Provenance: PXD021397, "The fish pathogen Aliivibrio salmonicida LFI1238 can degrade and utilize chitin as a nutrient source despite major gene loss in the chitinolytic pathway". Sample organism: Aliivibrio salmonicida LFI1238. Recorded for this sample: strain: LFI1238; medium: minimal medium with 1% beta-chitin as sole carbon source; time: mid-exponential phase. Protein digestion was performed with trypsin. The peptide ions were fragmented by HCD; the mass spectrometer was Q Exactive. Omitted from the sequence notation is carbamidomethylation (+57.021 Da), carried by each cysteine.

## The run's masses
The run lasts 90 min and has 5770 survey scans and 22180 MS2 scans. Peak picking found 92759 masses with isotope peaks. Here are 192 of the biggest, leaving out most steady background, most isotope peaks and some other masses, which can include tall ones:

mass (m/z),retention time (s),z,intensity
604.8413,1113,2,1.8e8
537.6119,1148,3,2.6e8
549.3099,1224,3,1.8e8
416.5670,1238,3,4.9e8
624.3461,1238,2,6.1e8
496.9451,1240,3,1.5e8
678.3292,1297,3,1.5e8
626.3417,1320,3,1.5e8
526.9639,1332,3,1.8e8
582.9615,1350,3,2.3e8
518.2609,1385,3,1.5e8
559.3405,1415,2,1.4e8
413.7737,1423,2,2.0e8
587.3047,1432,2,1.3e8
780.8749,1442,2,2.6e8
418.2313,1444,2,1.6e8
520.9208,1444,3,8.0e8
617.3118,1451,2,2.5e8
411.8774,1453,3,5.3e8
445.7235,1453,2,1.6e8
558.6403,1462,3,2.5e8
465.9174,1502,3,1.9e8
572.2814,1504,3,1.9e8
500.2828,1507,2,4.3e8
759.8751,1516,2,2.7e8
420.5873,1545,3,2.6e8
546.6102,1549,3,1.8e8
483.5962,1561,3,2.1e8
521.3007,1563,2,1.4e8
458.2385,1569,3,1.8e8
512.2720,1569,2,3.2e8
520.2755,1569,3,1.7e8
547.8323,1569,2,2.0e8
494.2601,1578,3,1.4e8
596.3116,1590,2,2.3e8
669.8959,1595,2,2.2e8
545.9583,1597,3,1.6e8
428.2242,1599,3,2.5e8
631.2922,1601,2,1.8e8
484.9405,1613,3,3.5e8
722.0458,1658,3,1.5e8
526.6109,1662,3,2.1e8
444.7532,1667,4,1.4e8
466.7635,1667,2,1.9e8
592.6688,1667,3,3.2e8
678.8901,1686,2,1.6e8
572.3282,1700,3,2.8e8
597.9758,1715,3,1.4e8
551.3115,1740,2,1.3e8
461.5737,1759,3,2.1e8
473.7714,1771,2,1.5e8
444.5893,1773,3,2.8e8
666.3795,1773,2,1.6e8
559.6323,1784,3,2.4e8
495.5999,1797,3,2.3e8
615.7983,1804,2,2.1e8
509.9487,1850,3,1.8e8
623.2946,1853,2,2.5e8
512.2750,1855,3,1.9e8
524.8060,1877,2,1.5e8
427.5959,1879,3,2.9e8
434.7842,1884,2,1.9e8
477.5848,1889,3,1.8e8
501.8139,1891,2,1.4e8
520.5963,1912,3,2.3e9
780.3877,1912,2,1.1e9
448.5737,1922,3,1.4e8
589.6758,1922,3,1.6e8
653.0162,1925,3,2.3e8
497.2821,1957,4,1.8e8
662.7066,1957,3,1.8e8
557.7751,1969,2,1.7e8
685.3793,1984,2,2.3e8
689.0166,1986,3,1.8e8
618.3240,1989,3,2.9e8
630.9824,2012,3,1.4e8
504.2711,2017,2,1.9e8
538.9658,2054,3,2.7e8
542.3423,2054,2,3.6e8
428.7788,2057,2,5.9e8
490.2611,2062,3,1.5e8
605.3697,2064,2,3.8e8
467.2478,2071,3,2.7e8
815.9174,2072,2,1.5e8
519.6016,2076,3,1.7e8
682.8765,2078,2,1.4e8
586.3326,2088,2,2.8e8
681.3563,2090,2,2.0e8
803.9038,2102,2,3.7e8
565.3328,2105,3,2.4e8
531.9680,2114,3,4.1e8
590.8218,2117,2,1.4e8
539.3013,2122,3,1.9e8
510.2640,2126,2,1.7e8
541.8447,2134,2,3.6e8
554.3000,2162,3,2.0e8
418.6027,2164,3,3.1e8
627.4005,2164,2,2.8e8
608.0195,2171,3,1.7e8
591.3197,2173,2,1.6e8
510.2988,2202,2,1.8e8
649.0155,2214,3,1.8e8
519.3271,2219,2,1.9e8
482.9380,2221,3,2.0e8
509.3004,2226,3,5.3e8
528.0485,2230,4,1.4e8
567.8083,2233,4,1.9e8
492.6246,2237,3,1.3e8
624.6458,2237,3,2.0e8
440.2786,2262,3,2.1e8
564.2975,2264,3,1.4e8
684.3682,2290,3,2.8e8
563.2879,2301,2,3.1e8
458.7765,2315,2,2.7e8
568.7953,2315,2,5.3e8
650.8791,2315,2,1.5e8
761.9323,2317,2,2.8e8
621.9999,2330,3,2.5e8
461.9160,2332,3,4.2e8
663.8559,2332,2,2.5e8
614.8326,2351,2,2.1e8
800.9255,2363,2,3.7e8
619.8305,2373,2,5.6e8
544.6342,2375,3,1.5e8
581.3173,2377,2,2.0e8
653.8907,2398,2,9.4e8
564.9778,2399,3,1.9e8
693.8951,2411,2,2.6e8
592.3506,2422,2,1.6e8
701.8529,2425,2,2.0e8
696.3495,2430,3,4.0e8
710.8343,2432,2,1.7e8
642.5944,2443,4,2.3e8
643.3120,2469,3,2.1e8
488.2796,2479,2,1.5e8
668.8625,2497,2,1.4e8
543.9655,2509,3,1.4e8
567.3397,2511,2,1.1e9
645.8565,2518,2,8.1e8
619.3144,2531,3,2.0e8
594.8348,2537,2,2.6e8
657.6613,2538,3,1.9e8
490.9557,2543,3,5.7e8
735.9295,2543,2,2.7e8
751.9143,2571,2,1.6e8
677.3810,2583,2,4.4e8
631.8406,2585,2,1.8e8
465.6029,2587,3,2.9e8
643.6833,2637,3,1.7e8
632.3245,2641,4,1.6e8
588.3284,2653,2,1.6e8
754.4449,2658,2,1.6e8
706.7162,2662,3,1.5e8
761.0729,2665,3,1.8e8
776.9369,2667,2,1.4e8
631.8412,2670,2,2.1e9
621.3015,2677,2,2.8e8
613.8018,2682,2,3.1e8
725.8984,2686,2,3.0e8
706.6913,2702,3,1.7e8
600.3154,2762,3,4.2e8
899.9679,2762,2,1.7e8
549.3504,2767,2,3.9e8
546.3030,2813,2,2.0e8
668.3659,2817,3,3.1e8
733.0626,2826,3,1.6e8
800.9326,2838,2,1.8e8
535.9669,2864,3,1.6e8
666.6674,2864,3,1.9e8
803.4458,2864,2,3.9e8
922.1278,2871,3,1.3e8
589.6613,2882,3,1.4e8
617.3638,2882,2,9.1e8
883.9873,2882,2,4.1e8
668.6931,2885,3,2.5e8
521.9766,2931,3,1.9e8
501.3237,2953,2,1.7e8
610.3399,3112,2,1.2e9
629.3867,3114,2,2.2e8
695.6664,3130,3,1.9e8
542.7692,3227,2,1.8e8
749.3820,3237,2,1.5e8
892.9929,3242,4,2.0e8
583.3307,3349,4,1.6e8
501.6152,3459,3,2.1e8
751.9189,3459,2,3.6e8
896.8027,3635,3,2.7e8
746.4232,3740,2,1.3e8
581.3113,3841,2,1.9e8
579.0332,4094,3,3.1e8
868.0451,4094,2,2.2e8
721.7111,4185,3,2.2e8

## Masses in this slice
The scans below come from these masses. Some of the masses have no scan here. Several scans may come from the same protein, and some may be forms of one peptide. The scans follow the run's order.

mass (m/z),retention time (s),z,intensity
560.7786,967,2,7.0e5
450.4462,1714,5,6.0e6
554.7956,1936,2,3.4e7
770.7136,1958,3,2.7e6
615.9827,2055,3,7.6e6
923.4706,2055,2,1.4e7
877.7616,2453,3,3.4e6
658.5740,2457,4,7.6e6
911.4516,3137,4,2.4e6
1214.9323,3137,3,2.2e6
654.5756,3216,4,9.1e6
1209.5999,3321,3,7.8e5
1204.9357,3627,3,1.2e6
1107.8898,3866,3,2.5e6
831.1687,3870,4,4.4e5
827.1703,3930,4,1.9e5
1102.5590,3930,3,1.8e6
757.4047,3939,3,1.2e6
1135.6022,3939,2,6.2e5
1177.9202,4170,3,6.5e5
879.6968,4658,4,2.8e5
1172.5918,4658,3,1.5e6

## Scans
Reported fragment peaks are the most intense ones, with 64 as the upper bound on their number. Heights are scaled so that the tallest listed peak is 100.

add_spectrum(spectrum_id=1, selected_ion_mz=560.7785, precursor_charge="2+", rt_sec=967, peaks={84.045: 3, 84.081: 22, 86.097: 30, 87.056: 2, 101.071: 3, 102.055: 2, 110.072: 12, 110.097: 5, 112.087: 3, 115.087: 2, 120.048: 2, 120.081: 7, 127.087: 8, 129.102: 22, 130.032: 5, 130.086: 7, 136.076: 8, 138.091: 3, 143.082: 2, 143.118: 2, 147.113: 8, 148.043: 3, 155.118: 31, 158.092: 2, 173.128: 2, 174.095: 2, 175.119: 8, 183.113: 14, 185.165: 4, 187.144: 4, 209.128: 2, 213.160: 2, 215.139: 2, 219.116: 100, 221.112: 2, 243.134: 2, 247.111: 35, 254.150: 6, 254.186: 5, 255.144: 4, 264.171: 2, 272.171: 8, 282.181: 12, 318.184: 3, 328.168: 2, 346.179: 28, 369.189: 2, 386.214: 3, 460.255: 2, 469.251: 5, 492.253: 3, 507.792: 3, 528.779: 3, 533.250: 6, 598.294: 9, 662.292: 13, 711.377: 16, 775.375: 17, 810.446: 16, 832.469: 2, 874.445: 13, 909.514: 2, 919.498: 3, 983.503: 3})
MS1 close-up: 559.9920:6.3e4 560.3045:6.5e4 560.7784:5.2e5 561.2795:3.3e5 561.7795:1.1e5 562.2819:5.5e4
Ranked matches:
- M[+15.9949]VVIEM[+15.9949]NPR | high, 99%
Fragment annotation:
84.045 → Imm-E-H2O
86.097 → Imm-L/I
87.056 → Imm-N
102.055 → Imm-E
112.087 → Imm-R-NH3
120.048 → a_1
158.092 → y_1-NH3
175.119 → y_1
183.113 → b_2-CH4SO
185.165 → int(VI-CO)
213.160 → int(VI)
215.139 → int(IE-CO)
219.116 → a_2
243.134 → int(IE)
247.111 → b_2
255.144 → y_2-NH3
272.171 → y_2
282.181 → b_3-CH4SO
318.184 → a_3
328.168 → b_3-H2O
346.179 → b_3
369.189 → y_3-NH3
386.214 → y_3
469.251 → y_4-CH4SO
528.779 → precursor-CH4SO++
533.250 → y_4
598.294 → y_5-CH4SO
662.292 → y_5
711.377 → y_6-CH4SO
775.375 → y_6
810.446 → y_7-CH4SO
874.445 → y_7
909.514 → y_8-CH4SO

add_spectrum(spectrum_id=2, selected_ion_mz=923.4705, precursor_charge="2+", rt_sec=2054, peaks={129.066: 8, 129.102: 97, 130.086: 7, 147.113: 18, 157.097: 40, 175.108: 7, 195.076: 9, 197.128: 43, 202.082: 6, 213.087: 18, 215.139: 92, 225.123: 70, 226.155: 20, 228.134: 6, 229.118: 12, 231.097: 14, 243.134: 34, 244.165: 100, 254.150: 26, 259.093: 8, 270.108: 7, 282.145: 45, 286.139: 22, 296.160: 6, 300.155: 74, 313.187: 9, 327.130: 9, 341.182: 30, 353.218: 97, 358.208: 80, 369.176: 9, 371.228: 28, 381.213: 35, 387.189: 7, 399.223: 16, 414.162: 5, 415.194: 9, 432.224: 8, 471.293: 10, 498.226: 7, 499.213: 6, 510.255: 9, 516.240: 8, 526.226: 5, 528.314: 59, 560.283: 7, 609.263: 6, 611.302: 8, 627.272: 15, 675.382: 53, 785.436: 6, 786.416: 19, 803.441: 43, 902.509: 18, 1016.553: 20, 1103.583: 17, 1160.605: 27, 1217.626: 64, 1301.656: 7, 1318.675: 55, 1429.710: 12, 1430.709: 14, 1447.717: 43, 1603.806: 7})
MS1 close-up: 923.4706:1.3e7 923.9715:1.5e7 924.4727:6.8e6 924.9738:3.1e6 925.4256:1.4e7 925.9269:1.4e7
Ranked matches:
- EIGVETGGSNVQFGINPK | high, 99%
Fragment annotation:
129.102 → y_1-H2O
130.086 → y_1-NH3
147.113 → y_1
157.097 → int(GV)
202.082 → int(SN)
213.087 → int(ET-H2O)
215.139 → a_2
225.123 → b_2-H2O
226.155 → y_2-H2O
228.134 → int(VQ)
229.118 → int(VE)
231.097 → int(ET)
243.134 → b_2
244.165 → y_2
282.145 → b_3-H2O
286.139 → int(GVE)
300.155 → b_3
341.182 → y_3-NH3
358.208 → y_3
371.228 → a_4
381.213 → b_4-H2O
387.189 → int(GVET)
399.223 → b_4
432.224 → int(VQFG)
471.293 → y_4
510.255 → b_5-H2O
528.314 → y_5
611.302 → b_6-H2O
675.382 → y_6
786.416 → y_7-NH3
803.441 → y_7
902.509 → y_8
1016.553 → y_9
1103.583 → y_10
1160.605 → y_11
1217.626 → y_12
1301.656 → y_13-NH3
1318.675 → y_13
1429.710 → y_14-H2O
1430.709 → y_14-H2O isotope
1447.717 → y_14
1603.806 → y_16

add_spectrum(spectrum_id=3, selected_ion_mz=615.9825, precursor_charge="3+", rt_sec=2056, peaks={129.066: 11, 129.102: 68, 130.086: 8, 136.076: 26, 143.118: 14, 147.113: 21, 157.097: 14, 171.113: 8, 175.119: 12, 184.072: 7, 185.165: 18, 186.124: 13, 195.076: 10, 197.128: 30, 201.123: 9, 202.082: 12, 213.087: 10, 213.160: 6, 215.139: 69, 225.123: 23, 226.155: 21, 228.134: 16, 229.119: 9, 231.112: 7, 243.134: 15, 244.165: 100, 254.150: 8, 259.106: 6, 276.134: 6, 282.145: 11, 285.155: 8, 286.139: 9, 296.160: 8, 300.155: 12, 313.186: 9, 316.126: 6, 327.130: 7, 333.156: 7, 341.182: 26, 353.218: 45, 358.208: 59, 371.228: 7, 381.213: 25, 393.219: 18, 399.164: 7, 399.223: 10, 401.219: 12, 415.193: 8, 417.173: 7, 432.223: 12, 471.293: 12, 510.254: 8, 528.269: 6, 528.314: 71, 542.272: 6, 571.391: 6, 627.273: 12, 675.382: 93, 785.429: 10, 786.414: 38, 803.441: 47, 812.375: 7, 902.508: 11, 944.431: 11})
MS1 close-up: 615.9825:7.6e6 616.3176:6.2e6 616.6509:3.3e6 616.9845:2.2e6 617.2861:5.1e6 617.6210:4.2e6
Same neutral mass as scan 2, at another charge and at about the same time. Recurring here: scan 2's y_1, y_2, y_3, y_4, y_5, y_6, y_7 and y_8.
Ranked matches:
- EIGVETGGSNVQFGINPK | high, 99%
Fragment annotation:
129.102 → y_1-H2O
130.086 → y_1-NH3
143.118 → int(IG-CO)
147.113 → y_1
157.097 → int(GV)
171.113 → int(IG)
184.072 → int(SN-H2O)
201.123 → int(VE-CO)
202.082 → int(SN)
215.139 → a_2
225.123 → b_2-H2O
226.155 → y_2-H2O
228.134 → int(VQ)
229.119 → int(VE)
243.134 → b_2
244.165 → y_2
276.134 → int(QF)
282.145 → b_3-H2O
285.155 → int(GIN)
286.139 → int(GVE)
300.155 → b_3
316.126 → int(GGSN)
333.156 → int(QFG)
341.182 → y_3-NH3
358.208 → y_3
371.228 → a_4
381.213 → b_4-H2O
399.223 → b_4
432.223 → int(VQFG)
471.293 → y_4
510.254 → b_5-H2O
528.269 → b_5
528.314 → y_5
675.382 → y_6
786.414 → y_7-NH3
803.441 → y_7
812.375 → b_9-H2O
902.508 → y_8
944.431 → b_10

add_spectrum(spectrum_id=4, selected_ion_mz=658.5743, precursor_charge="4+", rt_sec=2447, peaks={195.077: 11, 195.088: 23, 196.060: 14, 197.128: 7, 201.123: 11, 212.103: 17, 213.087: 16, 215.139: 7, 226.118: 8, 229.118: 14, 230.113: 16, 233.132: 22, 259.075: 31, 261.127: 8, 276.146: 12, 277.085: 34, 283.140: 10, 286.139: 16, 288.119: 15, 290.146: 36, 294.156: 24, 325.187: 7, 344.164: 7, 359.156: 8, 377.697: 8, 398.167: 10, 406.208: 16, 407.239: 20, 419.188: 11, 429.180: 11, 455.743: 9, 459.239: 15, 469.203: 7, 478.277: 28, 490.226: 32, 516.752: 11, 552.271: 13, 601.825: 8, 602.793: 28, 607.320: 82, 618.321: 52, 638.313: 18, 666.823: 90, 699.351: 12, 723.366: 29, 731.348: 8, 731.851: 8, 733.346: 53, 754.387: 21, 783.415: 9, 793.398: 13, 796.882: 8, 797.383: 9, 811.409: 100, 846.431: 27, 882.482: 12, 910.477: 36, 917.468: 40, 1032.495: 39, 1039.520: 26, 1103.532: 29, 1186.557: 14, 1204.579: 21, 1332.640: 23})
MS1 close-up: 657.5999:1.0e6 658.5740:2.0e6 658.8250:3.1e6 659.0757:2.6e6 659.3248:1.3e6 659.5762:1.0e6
Ranked matches:
- HGVLAEFGVEM[+15.9949]IGATADAIDKAEDR | high, 99%
Fragment annotation:
195.088 → b_2
201.123 → int(VE-CO)
212.103 → int(GAT-H2O)
229.118 → int(VE)
230.113 → int(GAT)
233.132 → int(M[+15.9949]I-CO)
259.075 → int(EM[+15.9949]-H2O)
261.127 → int(M[+15.9949]I)
276.146 → b_3-H2O
277.085 → int(EM[+15.9949])
286.139 → int(GVE)
288.119 → int(TAD)
290.146 → y_2
294.156 → b_3
359.156 → int(ATAD)
377.697 → b_7++
406.208 → b_8++
407.239 → b_4
419.188 → y_3
455.743 → b_9++
459.239 → y_8++
478.277 → b_5
490.226 → y_4
516.752 → y_9++
552.271 → y_10++
602.793 → y_11++
607.320 → b_6
618.321 → y_5
638.313 → y_12++
666.823 → y_13++
723.366 → y_14++
733.346 → y_6
754.387 → b_7
783.415 → a_8
793.398 → b_8-H2O
796.882 → y_15++
797.383 → y_15++ isotope
811.409 → b_8
846.431 → y_7
882.482 → a_9
910.477 → b_9
917.468 → y_8
1032.495 → y_9
1039.520 → b_10
1103.532 → y_10
1186.557 → b_11
1204.579 → y_11
1332.640 → y_13

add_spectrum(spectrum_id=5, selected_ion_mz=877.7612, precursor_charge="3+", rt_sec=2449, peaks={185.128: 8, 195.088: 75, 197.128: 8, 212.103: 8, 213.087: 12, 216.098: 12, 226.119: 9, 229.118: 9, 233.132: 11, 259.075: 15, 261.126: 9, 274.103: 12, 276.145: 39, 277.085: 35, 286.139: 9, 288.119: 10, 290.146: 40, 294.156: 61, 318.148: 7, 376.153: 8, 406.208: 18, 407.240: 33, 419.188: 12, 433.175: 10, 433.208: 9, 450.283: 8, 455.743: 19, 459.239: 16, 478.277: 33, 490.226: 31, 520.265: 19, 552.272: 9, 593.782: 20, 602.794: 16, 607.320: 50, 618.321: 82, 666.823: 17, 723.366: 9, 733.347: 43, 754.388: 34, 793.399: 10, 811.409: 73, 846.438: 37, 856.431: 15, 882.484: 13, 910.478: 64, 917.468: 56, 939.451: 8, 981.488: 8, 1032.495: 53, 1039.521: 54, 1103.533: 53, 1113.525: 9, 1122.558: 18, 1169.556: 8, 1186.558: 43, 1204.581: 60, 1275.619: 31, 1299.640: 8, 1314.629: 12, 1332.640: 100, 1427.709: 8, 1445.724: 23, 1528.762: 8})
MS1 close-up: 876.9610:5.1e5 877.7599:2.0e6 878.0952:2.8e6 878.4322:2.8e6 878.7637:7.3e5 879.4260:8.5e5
Same neutral mass as scan 4, in a different charge state and at about the same time. Shared peaks include scan 4's y_9, y_10, y_10++, y_11, y_11++, y_13, y_13++ and y_14++.
Ranked matches:
- HGVLAEFGVEM[+15.9949]IGATADAIDKAEDR | high, 99%
Fragment annotation:
185.128 → int(LA)
195.088 → b_2
229.118 → int(VE)
233.132 → int(M[+15.9949]I-CO)
259.075 → int(EM[+15.9949]-H2O)
261.126 → int(M[+15.9949]I)
276.145 → b_3-H2O
277.085 → int(EM[+15.9949])
286.139 → int(GVE)
288.119 → int(TAD)
290.146 → y_2
294.156 → b_3
318.148 → int(M[+15.9949]IG)
376.153 → int(VEM[+15.9949])
406.208 → b_8++
407.240 → b_4
419.188 → y_3
433.175 → int(GVEM[+15.9949])
433.208 → int(EFGV)
450.283 → a_5
455.743 → b_9++
459.239 → y_8++
478.277 → b_5
490.226 → y_4
520.265 → b_10++
552.272 → y_10++
593.782 → b_11++
602.794 → y_11++
607.320 → b_6
618.321 → y_5
666.823 → y_13++
723.366 → y_14++
733.347 → y_6
754.388 → b_7
793.399 → b_8-H2O
811.409 → b_8
846.438 → y_7
856.431 → precursor-CH4SO+++
882.484 → a_9
910.478 → b_9
917.468 → y_8
939.451 → y_18++
1032.495 → y_9
1039.521 → b_10
1103.533 → y_10
1122.558 → b_11-CH4SO
1169.556 → y_22++
1186.558 → b_11
1204.581 → y_11
1275.619 → y_12
1299.640 → b_12
1314.629 → y_13-H2O
1332.640 → y_13
1427.709 → b_14
1445.724 → y_14
1528.762 → y_15-CH4SO

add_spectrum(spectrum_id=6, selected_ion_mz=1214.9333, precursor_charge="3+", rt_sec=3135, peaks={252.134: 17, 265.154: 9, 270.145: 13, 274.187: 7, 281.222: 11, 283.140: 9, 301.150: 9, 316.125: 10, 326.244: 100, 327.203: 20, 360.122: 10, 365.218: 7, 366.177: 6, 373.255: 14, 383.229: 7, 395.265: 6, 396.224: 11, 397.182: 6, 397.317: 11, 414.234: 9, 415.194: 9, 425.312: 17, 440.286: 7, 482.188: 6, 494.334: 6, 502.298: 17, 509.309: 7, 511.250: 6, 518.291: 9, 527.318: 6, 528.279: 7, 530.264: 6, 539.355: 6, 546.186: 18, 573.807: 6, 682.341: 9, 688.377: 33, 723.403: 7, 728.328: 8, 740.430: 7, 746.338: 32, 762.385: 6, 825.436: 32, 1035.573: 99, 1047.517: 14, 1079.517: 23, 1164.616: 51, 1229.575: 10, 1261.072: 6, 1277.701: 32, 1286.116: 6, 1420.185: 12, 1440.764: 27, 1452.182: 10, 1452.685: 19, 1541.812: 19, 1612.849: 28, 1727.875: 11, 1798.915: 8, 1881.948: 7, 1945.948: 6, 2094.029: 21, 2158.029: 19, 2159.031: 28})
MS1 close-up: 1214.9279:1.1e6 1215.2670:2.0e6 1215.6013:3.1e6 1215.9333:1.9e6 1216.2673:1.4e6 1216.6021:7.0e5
Ranked matches:
- VILVNSNPATIM[+15.9949]TDPDM[+15.9949]ADATYIEPIHWEVVR | high, 99%
Fragment annotation:
252.134 → int(PAT-H2O)
270.145 → int(PAT)
274.187 → y_2
283.140 → int(NPA)
301.150 → int(VNS)
316.125 → int(NSN)
326.244 → b_3
327.203 → int(LVN)
360.122 → int(PDM[+15.9949])
373.255 → y_3
383.229 → int(PATI)
397.317 → a_4
414.234 → int(LVNS)
415.194 → int(VNSN)
425.312 → b_4
440.286 → int(ILVN)
502.298 → y_4
518.291 → y_8++
530.264 → int(PATIM[+15.9949])
539.355 → b_5
546.186 → int(PDM[+15.9949]AD)
573.807 → y_9-H2O++
688.377 → y_5
723.403 → b_7-NH3
740.430 → b_7
825.436 → y_6
1035.573 → y_8
1047.517 → y_18-CH4SO++
1079.517 → y_18++
1164.616 → y_9
1261.072 → y_21++
1277.701 → y_10
1420.185 → y_25-CH4SO++
1440.764 → y_11
1452.182 → y_25++
1452.685 → y_25++ isotope
1541.812 → y_12
1612.849 → y_13
1727.875 → y_14
1798.915 → y_15
1881.948 → y_16-CH4SO
1945.948 → y_16
2094.029 → y_18-CH4SO
2158.029 → y_18
2159.031 → y_18 isotope

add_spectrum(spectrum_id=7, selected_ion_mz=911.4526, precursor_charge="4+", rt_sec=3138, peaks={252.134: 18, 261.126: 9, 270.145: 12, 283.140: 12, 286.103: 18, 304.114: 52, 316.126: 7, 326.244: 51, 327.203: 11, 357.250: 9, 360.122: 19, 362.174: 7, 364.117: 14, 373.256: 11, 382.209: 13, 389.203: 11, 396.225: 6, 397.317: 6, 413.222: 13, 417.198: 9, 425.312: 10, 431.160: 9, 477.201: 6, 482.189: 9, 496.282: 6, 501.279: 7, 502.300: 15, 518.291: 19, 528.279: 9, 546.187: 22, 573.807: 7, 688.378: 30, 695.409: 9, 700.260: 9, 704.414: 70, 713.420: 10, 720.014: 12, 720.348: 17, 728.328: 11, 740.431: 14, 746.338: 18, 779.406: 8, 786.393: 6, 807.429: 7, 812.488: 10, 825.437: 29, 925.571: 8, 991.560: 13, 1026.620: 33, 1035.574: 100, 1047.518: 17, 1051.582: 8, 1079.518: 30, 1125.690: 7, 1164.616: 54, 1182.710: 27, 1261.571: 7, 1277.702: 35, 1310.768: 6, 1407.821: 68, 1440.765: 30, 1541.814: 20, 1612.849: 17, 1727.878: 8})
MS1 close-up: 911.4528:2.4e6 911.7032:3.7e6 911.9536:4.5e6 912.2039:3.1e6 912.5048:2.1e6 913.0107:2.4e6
Same neutral mass as scan 6, at another charge and at about the same time. Shared peaks include scan 6's y_8++, y_9, y_10, y_11, y_12, y_13, y_14 and y_18++.
Ranked matches:
- VILVNSNPATIM[+15.9949]TDPDM[+15.9949]ADATYIEPIHWEVVR | fairly high, 90%
Fragment annotation:
252.134 → int(PAT-H2O)
261.126 → int(IM[+15.9949])
270.145 → int(PAT)
283.140 → int(NPA)
316.126 → int(NSN)
326.244 → b_3
327.203 → int(LVN)
360.122 → int(PDM[+15.9949])
362.174 → int(TIM[+15.9949])
364.117 → int(M[+15.9949]TD)
373.256 → y_3
397.317 → a_4
413.222 → y_6++
425.312 → b_4
431.160 → int(PDM[+15.9949]A)
477.201 → int(IM[+15.9949]TD)
502.300 → y_4
518.291 → y_8++
546.187 → int(PDM[+15.9949]AD)
573.807 → y_9-H2O++
688.378 → y_5
720.014 → y_18+++
720.348 → y_18+++ isotope
740.431 → b_7
807.429 → y_6-H2O
825.437 → y_6
991.560 → b_10-H2O
1035.574 → y_8
1047.518 → y_18-CH4SO++
1079.518 → y_18++
1164.616 → y_9
1277.702 → y_10
1440.765 → y_11
1541.814 → y_12
1612.849 → y_13
1727.878 → y_14

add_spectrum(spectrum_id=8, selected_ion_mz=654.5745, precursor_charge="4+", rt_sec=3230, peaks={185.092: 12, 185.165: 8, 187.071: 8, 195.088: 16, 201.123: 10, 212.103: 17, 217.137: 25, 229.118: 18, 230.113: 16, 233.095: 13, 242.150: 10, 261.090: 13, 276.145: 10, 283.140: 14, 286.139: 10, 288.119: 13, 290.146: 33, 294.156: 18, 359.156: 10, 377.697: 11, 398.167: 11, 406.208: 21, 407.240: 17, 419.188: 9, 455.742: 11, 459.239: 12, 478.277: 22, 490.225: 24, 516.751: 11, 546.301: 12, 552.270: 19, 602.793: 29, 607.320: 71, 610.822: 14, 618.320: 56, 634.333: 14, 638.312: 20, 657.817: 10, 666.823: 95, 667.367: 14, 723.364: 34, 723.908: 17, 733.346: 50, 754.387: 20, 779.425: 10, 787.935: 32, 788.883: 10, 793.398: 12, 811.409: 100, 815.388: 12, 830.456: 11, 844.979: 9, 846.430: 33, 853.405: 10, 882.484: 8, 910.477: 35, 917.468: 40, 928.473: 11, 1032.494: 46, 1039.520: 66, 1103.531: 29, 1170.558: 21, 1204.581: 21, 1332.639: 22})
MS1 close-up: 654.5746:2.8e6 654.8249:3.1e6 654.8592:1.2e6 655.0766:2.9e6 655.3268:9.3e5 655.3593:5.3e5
Against scan 5, this peptide measures about 15.99 Da lighter. Recurring here: scan 5's y_9, y_10, y_10++, y_11, y_11++, y_13, y_13++ and y_14++. Shifted by that mass: scan 5's b_11 to 1170.558.
Ranked matches:
- HGVLAEFGVEMIGATADAIDKAEDR | high, 99%
Fragment annotation:
187.071 → int(AD)
195.088 → b_2
201.123 → int(VE-CO)
212.103 → int(GAT-H2O)
229.118 → int(VE)
230.113 → int(GAT)
233.095 → int(EM-CO)
242.150 → int(IGA)
261.090 → int(EM)
276.145 → b_3-H2O
286.139 → int(GVE)
288.119 → int(TAD)
290.146 → y_2
294.156 → b_3
359.156 → int(ATAD)
377.697 → b_7++
406.208 → b_8++
407.240 → b_4
419.188 → y_3
455.742 → b_9++
459.239 → y_8++
478.277 → b_5
490.225 → y_4
516.751 → y_9++
552.270 → y_10++
602.793 → y_11++
607.320 → b_6
618.320 → y_5
638.312 → y_12++
657.817 → y_13-H2O++
666.823 → y_13++
723.364 → y_14++
733.346 → y_6
754.387 → b_7
788.883 → y_15++
793.398 → b_8-H2O
811.409 → b_8
846.430 → y_7
853.405 → y_16++
882.484 → a_9
910.477 → b_9
917.468 → y_8
1032.494 → y_9
1039.520 → b_10
1103.531 → y_10
1170.558 → b_11
1204.581 → y_11
1332.639 → y_13

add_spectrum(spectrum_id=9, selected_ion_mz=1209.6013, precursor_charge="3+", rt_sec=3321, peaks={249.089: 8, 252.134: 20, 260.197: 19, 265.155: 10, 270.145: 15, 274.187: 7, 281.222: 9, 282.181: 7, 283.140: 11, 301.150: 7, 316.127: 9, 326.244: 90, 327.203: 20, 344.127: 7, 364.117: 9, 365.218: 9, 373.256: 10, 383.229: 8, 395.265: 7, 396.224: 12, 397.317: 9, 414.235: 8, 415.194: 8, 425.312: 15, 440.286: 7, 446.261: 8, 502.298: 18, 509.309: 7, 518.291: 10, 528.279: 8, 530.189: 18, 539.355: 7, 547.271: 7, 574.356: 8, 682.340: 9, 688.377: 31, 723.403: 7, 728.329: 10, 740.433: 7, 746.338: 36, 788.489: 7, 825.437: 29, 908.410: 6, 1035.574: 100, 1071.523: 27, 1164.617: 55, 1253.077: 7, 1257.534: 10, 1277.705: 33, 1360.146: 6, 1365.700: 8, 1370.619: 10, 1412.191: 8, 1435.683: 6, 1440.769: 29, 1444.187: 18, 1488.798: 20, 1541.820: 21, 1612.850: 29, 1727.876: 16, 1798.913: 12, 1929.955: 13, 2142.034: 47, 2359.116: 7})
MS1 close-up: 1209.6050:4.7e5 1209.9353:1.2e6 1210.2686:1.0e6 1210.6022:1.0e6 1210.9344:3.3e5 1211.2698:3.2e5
Relative to scan 6, this peptide measures about 16.00 Da lighter. Recurring here: scan 6's y_8++, y_9, y_10, y_11, y_12, y_13, y_14 and y_15. Moved by the same mass, divided by the ion's charge: that scan's y_16 to 1929.955, y_18 to 2142.034, y_18++ to 1071.523, y_21++ to 1253.077, y_25++ to 1444.187.
Ranked matches:
- VILVNSNPATIM[+15.9949]TDPDMADATYIEPIHWEVVR | high, 99%
Fragment annotation:
249.089 → int(M[+15.9949]T)
252.134 → int(PAT-H2O)
270.145 → int(PAT)
274.187 → y_2
283.140 → int(NPA)
301.150 → int(VNS)
316.127 → int(WE)
326.244 → b_3
327.203 → int(LVN)
344.127 → int(PDM)
364.117 → int(M[+15.9949]TD)
373.256 → y_3
383.229 → int(PATI)
397.317 → a_4
414.235 → int(LVNS)
415.194 → int(VNSN)
425.312 → b_4
440.286 → int(ILVN)
502.298 → y_4
518.291 → y_8++
530.189 → int(PDMAD)
539.355 → b_5
688.377 → y_5
723.403 → b_7-NH3
740.433 → b_7
825.437 → y_6
1035.574 → y_8
1071.523 → y_18++
1164.617 → y_9
1253.077 → y_21++
1277.705 → y_10
1360.146 → y_23++
1412.191 → y_25-CH4SO++
1435.683 → y_25-NH3++
1440.769 → y_11
1444.187 → y_25++
1541.820 → y_12
1612.850 → y_13
1727.876 → y_14
1798.913 → y_15
1929.955 → y_16
2142.034 → y_18

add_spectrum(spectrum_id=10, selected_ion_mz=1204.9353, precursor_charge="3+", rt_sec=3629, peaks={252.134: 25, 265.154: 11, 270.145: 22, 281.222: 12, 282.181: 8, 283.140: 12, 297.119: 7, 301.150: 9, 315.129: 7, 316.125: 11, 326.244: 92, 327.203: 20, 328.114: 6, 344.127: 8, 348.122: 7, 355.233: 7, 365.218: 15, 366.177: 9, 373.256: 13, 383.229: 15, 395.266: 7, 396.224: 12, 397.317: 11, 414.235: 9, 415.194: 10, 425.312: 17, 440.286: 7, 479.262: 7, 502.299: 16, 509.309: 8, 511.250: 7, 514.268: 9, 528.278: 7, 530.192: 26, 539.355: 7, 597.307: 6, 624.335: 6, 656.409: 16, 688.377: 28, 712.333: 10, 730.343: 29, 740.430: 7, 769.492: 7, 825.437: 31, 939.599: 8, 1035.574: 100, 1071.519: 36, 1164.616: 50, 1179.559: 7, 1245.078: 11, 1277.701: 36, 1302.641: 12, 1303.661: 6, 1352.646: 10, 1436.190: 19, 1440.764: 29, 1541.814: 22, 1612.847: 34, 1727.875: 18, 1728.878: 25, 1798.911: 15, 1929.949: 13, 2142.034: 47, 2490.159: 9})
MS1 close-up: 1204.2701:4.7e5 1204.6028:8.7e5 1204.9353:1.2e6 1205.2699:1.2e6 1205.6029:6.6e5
Ranked matches:
- VILVNSNPATIMTDPDMADATYIEPIHWEVVR picked at isotope +2 | high, 98%
Fragment annotation:
252.134 → int(PAT-H2O)
270.145 → int(PAT)
283.140 → int(NPA)
301.150 → int(VNS)
316.125 → int(NSN)
326.244 → b_3
327.203 → int(LVN)
328.114 → int(DPD)
344.127 → int(PDM)
348.122 → int(MTD)
373.256 → y_3
383.229 → int(PATI)
397.317 → a_4
414.235 → int(LVNS)
415.194 → int(VNSN)
425.312 → b_4
440.286 → int(ILVN)
502.299 → y_4
514.268 → int(WEVV)
530.192 → int(PDMAD)
539.355 → b_5
688.377 → y_5
740.430 → b_7
825.437 → y_6
1035.574 → y_8
1071.519 → y_18++
1164.616 → y_9
1179.559 → y_20++
1245.078 → y_21++
1277.701 → y_10
1436.190 → y_25++
1440.764 → y_11
1541.814 → y_12
1612.847 → y_13
1727.875 → y_14
1728.878 → y_14 isotope
1798.911 → y_15
1929.949 → y_16
2142.034 → y_18

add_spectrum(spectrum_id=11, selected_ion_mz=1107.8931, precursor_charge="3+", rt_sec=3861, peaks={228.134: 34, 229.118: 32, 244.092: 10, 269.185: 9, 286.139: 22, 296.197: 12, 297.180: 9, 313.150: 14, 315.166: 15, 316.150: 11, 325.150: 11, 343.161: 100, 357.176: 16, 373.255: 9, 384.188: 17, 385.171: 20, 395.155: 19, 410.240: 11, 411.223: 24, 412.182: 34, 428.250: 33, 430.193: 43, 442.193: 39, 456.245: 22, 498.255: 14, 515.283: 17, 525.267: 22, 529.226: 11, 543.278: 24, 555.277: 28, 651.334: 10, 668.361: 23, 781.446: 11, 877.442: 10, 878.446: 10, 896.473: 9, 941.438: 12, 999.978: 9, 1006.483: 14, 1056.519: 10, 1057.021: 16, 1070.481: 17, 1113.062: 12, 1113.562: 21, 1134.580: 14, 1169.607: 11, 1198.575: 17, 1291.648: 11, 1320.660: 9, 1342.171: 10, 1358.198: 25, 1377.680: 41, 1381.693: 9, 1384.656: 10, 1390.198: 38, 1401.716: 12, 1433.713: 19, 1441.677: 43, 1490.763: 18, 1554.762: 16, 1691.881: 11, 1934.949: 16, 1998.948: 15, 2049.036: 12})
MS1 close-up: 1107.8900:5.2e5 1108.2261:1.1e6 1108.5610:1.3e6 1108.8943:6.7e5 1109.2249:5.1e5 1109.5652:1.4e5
Ranked matches:
- GGLDLSPTNELLIDESLIGWKEYEM[+15.9949]EVVR | high, 99%
Fragment annotation:
228.134 → b_3
286.139 → int(GLD)
313.150 → int(PTN)
315.166 → a_4
316.150 → int(DLS)
325.150 → b_4-H2O
343.161 → b_4
357.176 → int(NEL)
373.255 → y_3
428.250 → a_5
442.193 → int(PTNE)
456.245 → b_5
515.283 → a_6
525.267 → b_6-H2O
543.278 → b_6
555.277 → int(PTNEL)
668.361 → int(PTNELL)
877.442 → y_7-CH4SO
878.446 → y_7-CH4SO isotope
941.438 → y_7
999.978 → y_16++
1006.483 → y_8-CH4SO
1056.519 → y_17++
1057.021 → y_17++ isotope
1070.481 → y_8
1113.062 → y_18++
1113.562 → y_18++ isotope
1134.580 → y_9-CH4SO
1169.607 → y_19++
1198.575 → y_9
1320.660 → y_10-CH4SO
1358.198 → y_23-CH4SO++
1377.680 → y_11-CH4SO
1381.693 → y_23-NH3++
1384.656 → y_10
1390.198 → y_23++
1401.716 → y_24-CH4SO++
1433.713 → y_24++
1441.677 → y_11
1490.763 → y_12-CH4SO
1554.762 → y_12
1934.949 → y_16-CH4SO
1998.948 → y_16

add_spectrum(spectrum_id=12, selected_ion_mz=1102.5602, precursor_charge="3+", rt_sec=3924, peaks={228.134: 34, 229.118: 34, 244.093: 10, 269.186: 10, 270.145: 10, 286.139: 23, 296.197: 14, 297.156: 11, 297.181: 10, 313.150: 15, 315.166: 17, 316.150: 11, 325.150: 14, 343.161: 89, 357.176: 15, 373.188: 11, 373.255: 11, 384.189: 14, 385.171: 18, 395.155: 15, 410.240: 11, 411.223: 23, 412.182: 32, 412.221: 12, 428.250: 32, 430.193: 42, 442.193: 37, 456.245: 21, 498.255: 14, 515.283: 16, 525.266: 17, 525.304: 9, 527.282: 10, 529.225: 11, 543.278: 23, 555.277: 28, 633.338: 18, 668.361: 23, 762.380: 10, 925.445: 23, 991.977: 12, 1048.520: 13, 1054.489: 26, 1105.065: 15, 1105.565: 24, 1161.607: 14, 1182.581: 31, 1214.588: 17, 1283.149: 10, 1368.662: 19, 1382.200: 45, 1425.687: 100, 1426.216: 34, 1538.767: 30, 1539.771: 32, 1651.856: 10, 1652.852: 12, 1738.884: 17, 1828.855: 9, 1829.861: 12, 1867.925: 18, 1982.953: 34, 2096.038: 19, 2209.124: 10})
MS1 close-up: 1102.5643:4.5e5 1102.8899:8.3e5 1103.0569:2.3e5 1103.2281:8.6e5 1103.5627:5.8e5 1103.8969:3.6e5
Compared with scan 11, the neutral mass is about 16.00 Da lighter. The peaks in common include scan 11's b_3, b_4, b_5, b_6 and y_3. Moved by the same mass: that scan's y_7 to 925.445, y_8 to 1054.489, y_9 to 1182.581, y_10 to 1368.662, y_11 to 1425.687.
Ranked matches:
- GGLDLSPTNELLIDESLIGWKEYEMEVVR | high, 99%
Fragment annotation:
228.134 → b_3
229.118 → int(LD)
244.093 → int(NE)
286.139 → int(GLD)
313.150 → int(PTN)
315.166 → a_4
316.150 → int(DLS)
325.150 → b_4-H2O
343.161 → b_4
357.176 → int(NEL)
373.255 → y_3
428.250 → a_5
442.193 → int(PTNE)
456.245 → b_5
515.283 → a_6
525.266 → b_6-H2O
543.278 → b_6
555.277 → int(PTNEL)
633.338 → y_5
668.361 → int(PTNELL)
762.380 → y_6
925.445 → y_7
991.977 → y_16++
1048.520 → y_17++
1054.489 → y_8
1105.065 → y_18++
1105.565 → y_18++ isotope
1161.607 → y_19++
1182.581 → y_9
1283.149 → y_21++
1368.662 → y_10
1382.200 → y_23++
1425.687 → y_11
1538.767 → y_12
1539.771 → y_26++
1651.856 → y_13
1652.852 → y_13 isotope
1738.884 → y_14
1867.925 → y_15
1982.953 → y_16
2096.038 → y_17
2209.124 → y_18

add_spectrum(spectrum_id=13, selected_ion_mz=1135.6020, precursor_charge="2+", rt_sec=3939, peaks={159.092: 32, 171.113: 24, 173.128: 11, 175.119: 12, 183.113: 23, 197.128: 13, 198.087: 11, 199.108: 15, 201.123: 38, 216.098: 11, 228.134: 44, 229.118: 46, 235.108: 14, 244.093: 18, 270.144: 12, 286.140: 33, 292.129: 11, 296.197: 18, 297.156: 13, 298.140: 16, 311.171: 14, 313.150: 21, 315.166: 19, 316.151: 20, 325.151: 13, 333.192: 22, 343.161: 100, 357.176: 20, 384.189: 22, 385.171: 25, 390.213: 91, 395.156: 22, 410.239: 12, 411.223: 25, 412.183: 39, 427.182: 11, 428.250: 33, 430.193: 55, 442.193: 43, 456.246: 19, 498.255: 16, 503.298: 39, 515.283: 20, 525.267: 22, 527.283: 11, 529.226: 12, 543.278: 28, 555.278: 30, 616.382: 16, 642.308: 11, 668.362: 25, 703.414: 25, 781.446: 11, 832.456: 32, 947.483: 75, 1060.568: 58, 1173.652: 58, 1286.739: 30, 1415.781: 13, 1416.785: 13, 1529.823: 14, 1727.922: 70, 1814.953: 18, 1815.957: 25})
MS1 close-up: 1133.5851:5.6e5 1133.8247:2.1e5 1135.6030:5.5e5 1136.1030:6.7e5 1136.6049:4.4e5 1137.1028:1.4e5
Compared with scan 12, the neutral mass is about 1035.47 Da lighter. Recurring here: that scan's b_3, b_4, b_5 and b_6. Shifted by that mass: that scan's y_10 to 333.192 (y_2 here), y_11 to 390.213 (y_3 here), y_12 to 503.298 (y_4 here), y_13 to 616.382 (y_5 here), y_14 to 703.414 (y_6 here).
Ranked matches:
- GGLDLSPTNELLIDESLIGWK | high, 99%
Fragment annotation:
159.092 → Imm-W
171.113 → int(GL)
173.128 → int(LS-CO)
183.113 → int(LS-H2O)
198.087 → int(TN-H2O)
199.108 → int(PT)
201.123 → int(LS)
216.098 → int(TN)
228.134 → b_3
229.118 → int(LD)
244.093 → int(NE)
286.140 → int(GLD)
298.140 → int(DLS-H2O)
313.150 → int(PTN)
315.166 → a_4
316.151 → int(DLS)
325.151 → b_4-H2O
333.192 → y_2
343.161 → b_4
357.176 → int(NEL)
390.213 → y_3
428.250 → a_5
442.193 → int(PTNE)
456.246 → b_5
503.298 → y_4
515.283 → a_6
525.267 → b_6-H2O
543.278 → b_6
555.278 → int(PTNEL)
616.382 → y_5
668.362 → int(PTNELL)
703.414 → y_6
832.456 → y_7
947.483 → y_8
1060.568 → y_9
1173.652 → y_10
1286.739 → y_11
1415.781 → y_12
1416.785 → y_12 isotope
1529.823 → y_13
1727.922 → y_15
1814.953 → y_16
1815.957 → y_16 isotope

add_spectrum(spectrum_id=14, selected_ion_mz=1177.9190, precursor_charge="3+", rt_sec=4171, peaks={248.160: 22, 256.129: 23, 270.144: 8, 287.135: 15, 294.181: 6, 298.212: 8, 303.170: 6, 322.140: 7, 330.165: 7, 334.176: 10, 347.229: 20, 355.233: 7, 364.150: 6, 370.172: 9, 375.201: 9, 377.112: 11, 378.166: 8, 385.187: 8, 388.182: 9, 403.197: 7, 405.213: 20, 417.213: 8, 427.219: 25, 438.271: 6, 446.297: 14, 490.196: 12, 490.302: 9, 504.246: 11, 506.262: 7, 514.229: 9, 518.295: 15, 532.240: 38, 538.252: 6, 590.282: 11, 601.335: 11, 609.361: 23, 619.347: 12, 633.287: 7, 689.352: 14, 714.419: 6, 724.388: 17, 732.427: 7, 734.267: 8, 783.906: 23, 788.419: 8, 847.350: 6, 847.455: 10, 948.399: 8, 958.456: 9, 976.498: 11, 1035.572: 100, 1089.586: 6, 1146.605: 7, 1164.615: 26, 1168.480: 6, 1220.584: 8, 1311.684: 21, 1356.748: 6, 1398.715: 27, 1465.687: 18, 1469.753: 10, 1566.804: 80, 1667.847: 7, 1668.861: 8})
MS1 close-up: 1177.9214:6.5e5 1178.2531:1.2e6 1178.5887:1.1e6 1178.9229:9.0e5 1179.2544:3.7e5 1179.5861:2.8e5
Ranked matches:
- LAIGYTLDELM[+15.9949]NDITGGATPASFEPTIDYVVTK | high, 99%
Fragment annotation:
248.160 → y_2
256.129 → int(PAS)
270.144 → int(ATP)
287.135 → int(TGGA)
298.212 → b_3
322.140 → int(GYT)
330.165 → int(TLD)
334.176 → int(IGY)
347.229 → y_3
355.233 → b_4
364.150 → int(SFE)
377.112 → int(M[+15.9949]ND)
378.166 → int(DYV)
403.197 → int(PASF)
405.213 → int(AIGY)
427.219 → int(PTID)
446.297 → y_4
490.196 → int(LM[+15.9949]ND)
490.302 → a_5
518.295 → b_5
532.240 → int(PASFE)
590.282 → int(PTIDY)
601.335 → b_6-H2O
609.361 → y_5
619.347 → b_6
689.352 → int(PTIDYV)
714.419 → b_7-H2O
724.388 → y_6
732.427 → b_7
783.906 → y_14++
847.455 → b_8
976.498 → b_9
1035.572 → y_9
1089.586 → b_10
1146.605 → y_10-H2O
1164.615 → y_10
1311.684 → y_11
1398.715 → y_12
1465.687 → b_13
1469.753 → y_13
1566.804 → y_14
1667.847 → y_15
1668.861 → y_15 isotope

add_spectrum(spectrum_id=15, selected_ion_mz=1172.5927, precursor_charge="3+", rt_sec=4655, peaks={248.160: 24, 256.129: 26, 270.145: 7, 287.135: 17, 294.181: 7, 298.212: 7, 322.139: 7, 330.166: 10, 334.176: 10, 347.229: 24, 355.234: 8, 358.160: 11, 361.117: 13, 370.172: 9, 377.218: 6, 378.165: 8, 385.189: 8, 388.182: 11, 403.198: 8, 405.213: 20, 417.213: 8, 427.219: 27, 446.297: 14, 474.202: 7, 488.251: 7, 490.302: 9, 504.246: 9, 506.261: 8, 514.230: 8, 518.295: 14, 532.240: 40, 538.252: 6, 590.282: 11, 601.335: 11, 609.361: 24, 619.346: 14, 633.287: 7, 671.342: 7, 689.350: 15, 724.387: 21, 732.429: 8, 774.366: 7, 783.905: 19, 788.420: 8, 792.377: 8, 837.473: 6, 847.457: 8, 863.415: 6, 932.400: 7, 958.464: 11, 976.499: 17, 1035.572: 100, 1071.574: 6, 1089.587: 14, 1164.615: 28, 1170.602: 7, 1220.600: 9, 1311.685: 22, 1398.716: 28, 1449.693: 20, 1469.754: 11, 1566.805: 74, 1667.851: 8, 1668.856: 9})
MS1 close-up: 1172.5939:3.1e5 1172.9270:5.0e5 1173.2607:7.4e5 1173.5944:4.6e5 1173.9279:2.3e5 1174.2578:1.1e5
Against scan 14, this peptide measures about 15.98 Da lighter. Shared peaks include scan 14's y_9, y_10, y_11, y_12, y_13, y_14, y_14++ and y_15. Shifted by that mass: that scan's b_13 to 1449.693.
Ranked matches:
- LAIGYTLDELMNDITGGATPASFEPTIDYVVTK | high, 99%
Fragment annotation:
248.160 → y_2
256.129 → int(PAS)
270.145 → int(ATP)
287.135 → int(TGGA)
298.212 → b_3
322.139 → int(GYT)
330.166 → int(TLD)
334.176 → int(IGY)
347.229 → y_3
355.234 → b_4
358.160 → int(LDE)
361.117 → int(MND)
378.165 → int(DYV)
403.198 → int(PASF)
405.213 → int(AIGY)
427.219 → int(PTID)
446.297 → y_4
474.202 → int(LMND)
490.302 → a_5
518.295 → b_5
532.240 → int(PASFE)
590.282 → int(PTIDY)
601.335 → b_6-H2O
609.361 → y_5
619.346 → b_6
689.350 → int(PTIDYV)
724.387 → y_6
732.429 → b_7
783.905 → y_14++
837.473 → y_7
847.457 → b_8
976.499 → b_9
1035.572 → y_9
1071.574 → b_10-H2O
1089.587 → b_10
1164.615 → y_10
1311.685 → y_11
1398.716 → y_12
1449.693 → b_13
1469.754 → y_13
1566.805 → y_14
1667.851 → y_15
1668.856 → y_15 isotope

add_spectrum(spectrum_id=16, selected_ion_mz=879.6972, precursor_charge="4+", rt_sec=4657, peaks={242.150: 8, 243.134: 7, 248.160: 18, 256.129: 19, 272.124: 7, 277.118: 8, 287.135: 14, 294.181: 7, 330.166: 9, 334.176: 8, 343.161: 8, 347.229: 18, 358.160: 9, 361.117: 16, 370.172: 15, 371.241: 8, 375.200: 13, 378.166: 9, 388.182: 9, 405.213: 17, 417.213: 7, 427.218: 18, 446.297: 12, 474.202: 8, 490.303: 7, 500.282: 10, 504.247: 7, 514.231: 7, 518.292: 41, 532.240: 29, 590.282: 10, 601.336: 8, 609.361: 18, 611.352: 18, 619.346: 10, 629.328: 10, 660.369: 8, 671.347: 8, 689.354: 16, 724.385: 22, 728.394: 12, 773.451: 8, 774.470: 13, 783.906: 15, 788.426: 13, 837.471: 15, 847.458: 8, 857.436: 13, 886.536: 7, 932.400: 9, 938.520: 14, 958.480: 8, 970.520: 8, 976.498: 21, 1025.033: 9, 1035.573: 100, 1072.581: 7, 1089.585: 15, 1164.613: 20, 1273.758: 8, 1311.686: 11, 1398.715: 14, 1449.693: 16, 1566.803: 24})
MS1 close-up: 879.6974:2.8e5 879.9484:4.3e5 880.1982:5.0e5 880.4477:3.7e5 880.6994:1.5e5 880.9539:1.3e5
The same neutral mass as scan 15, in a different charge state and at about the same time. Shared peaks include that scan's y_6, y_7, y_9, y_10, y_11, y_12, y_14 and y_14++.
Ranked matches:
- LAIGYTLDELMNDITGGATPASFEPTIDYVVTK | high, 99%
Fragment annotation:
242.150 → int(AIG)
243.134 → int(EL)
248.160 → y_2
256.129 → int(PAS)
277.118 → int(FE)
287.135 → int(TGGA)
330.166 → int(TLD)
334.176 → int(IGY)
343.161 → int(NDI)
347.229 → y_3
358.160 → int(LDE)
361.117 → int(MND)
378.166 → int(DYV)
405.213 → int(AIGY)
427.218 → int(PTID)
446.297 → y_4
474.202 → int(LMND)
500.282 → b_5-H2O
532.240 → int(PASFE)
590.282 → int(PTIDY)
601.336 → b_6-H2O
609.361 → y_5
619.346 → b_6
689.354 → int(PTIDYV)
724.385 → y_6
783.906 → y_14++
837.471 → y_7
847.458 → b_8
938.520 → y_8
958.480 → b_9-H2O
976.498 → b_9
1025.033 → y_20-H2O++
1035.573 → y_9
1089.585 → b_10
1164.613 → y_10
1311.686 → y_11
1398.715 → y_12
1449.693 → b_13
1566.803 → y_14

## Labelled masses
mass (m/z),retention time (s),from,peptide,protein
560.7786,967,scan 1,M[+15.9949]VVIEM[+15.9949]NPR,carB
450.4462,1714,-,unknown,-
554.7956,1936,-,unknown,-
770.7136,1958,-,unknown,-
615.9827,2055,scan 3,EIGVETGGSNVQFGINPK,carB
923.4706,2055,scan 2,EIGVETGGSNVQFGINPK,carB
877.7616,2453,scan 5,HGVLAEFGVEM[+15.9949]IGATADAIDKAEDR,carB
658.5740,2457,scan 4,HGVLAEFGVEM[+15.9949]IGATADAIDKAEDR,carB
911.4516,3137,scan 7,VILVNSNPATIM[+15.9949]TDPDM[+15.9949]ADATYIEPIHWEVVR,carB
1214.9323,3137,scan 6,VILVNSNPATIM[+15.9949]TDPDM[+15.9949]ADATYIEPIHWEVVR,carB
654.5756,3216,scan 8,HGVLAEFGVEMIGATADAIDKAEDR,carB
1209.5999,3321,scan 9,VILVNSNPATIM[+15.9949]TDPDMADATYIEPIHWEVVR,carB
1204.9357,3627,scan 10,VILVNSNPATIMTDPDMADATYIEPIHWEVVR picked at isotope +2,carB
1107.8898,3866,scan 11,GGLDLSPTNELLIDESLIGWKEYEM[+15.9949]EVVR,carB
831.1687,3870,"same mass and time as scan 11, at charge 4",GGLDLSPTNELLIDESLIGWKEYEM[+15.9949]EVVR,carB
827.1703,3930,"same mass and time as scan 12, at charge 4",GGLDLSPTNELLIDESLIGWKEYEMEVVR,carB
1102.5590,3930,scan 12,GGLDLSPTNELLIDESLIGWKEYEMEVVR,carB
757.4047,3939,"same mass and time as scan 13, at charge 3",GGLDLSPTNELLIDESLIGWK,carB
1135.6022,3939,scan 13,GGLDLSPTNELLIDESLIGWK,carB
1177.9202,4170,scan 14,LAIGYTLDELM[+15.9949]NDITGGATPASFEPTIDYVVTK,carB
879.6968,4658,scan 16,LAIGYTLDELMNDITGGATPASFEPTIDYVVTK,carB
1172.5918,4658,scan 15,LAIGYTLDELMNDITGGATPASFEPTIDYVVTK,carB

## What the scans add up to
- Scans 1, 2, 3, 4, 5, 6, 7, 8, 9, 10, 11, 12, 13, 14, 15 and 16: 7 peptides of Carbamoyl phosphate synthase large chain (carB, B6END0). These scans cover residues 44-75, 105-129, 194-222, 274-291, 295-303 and 326-358 of its 1076 residues.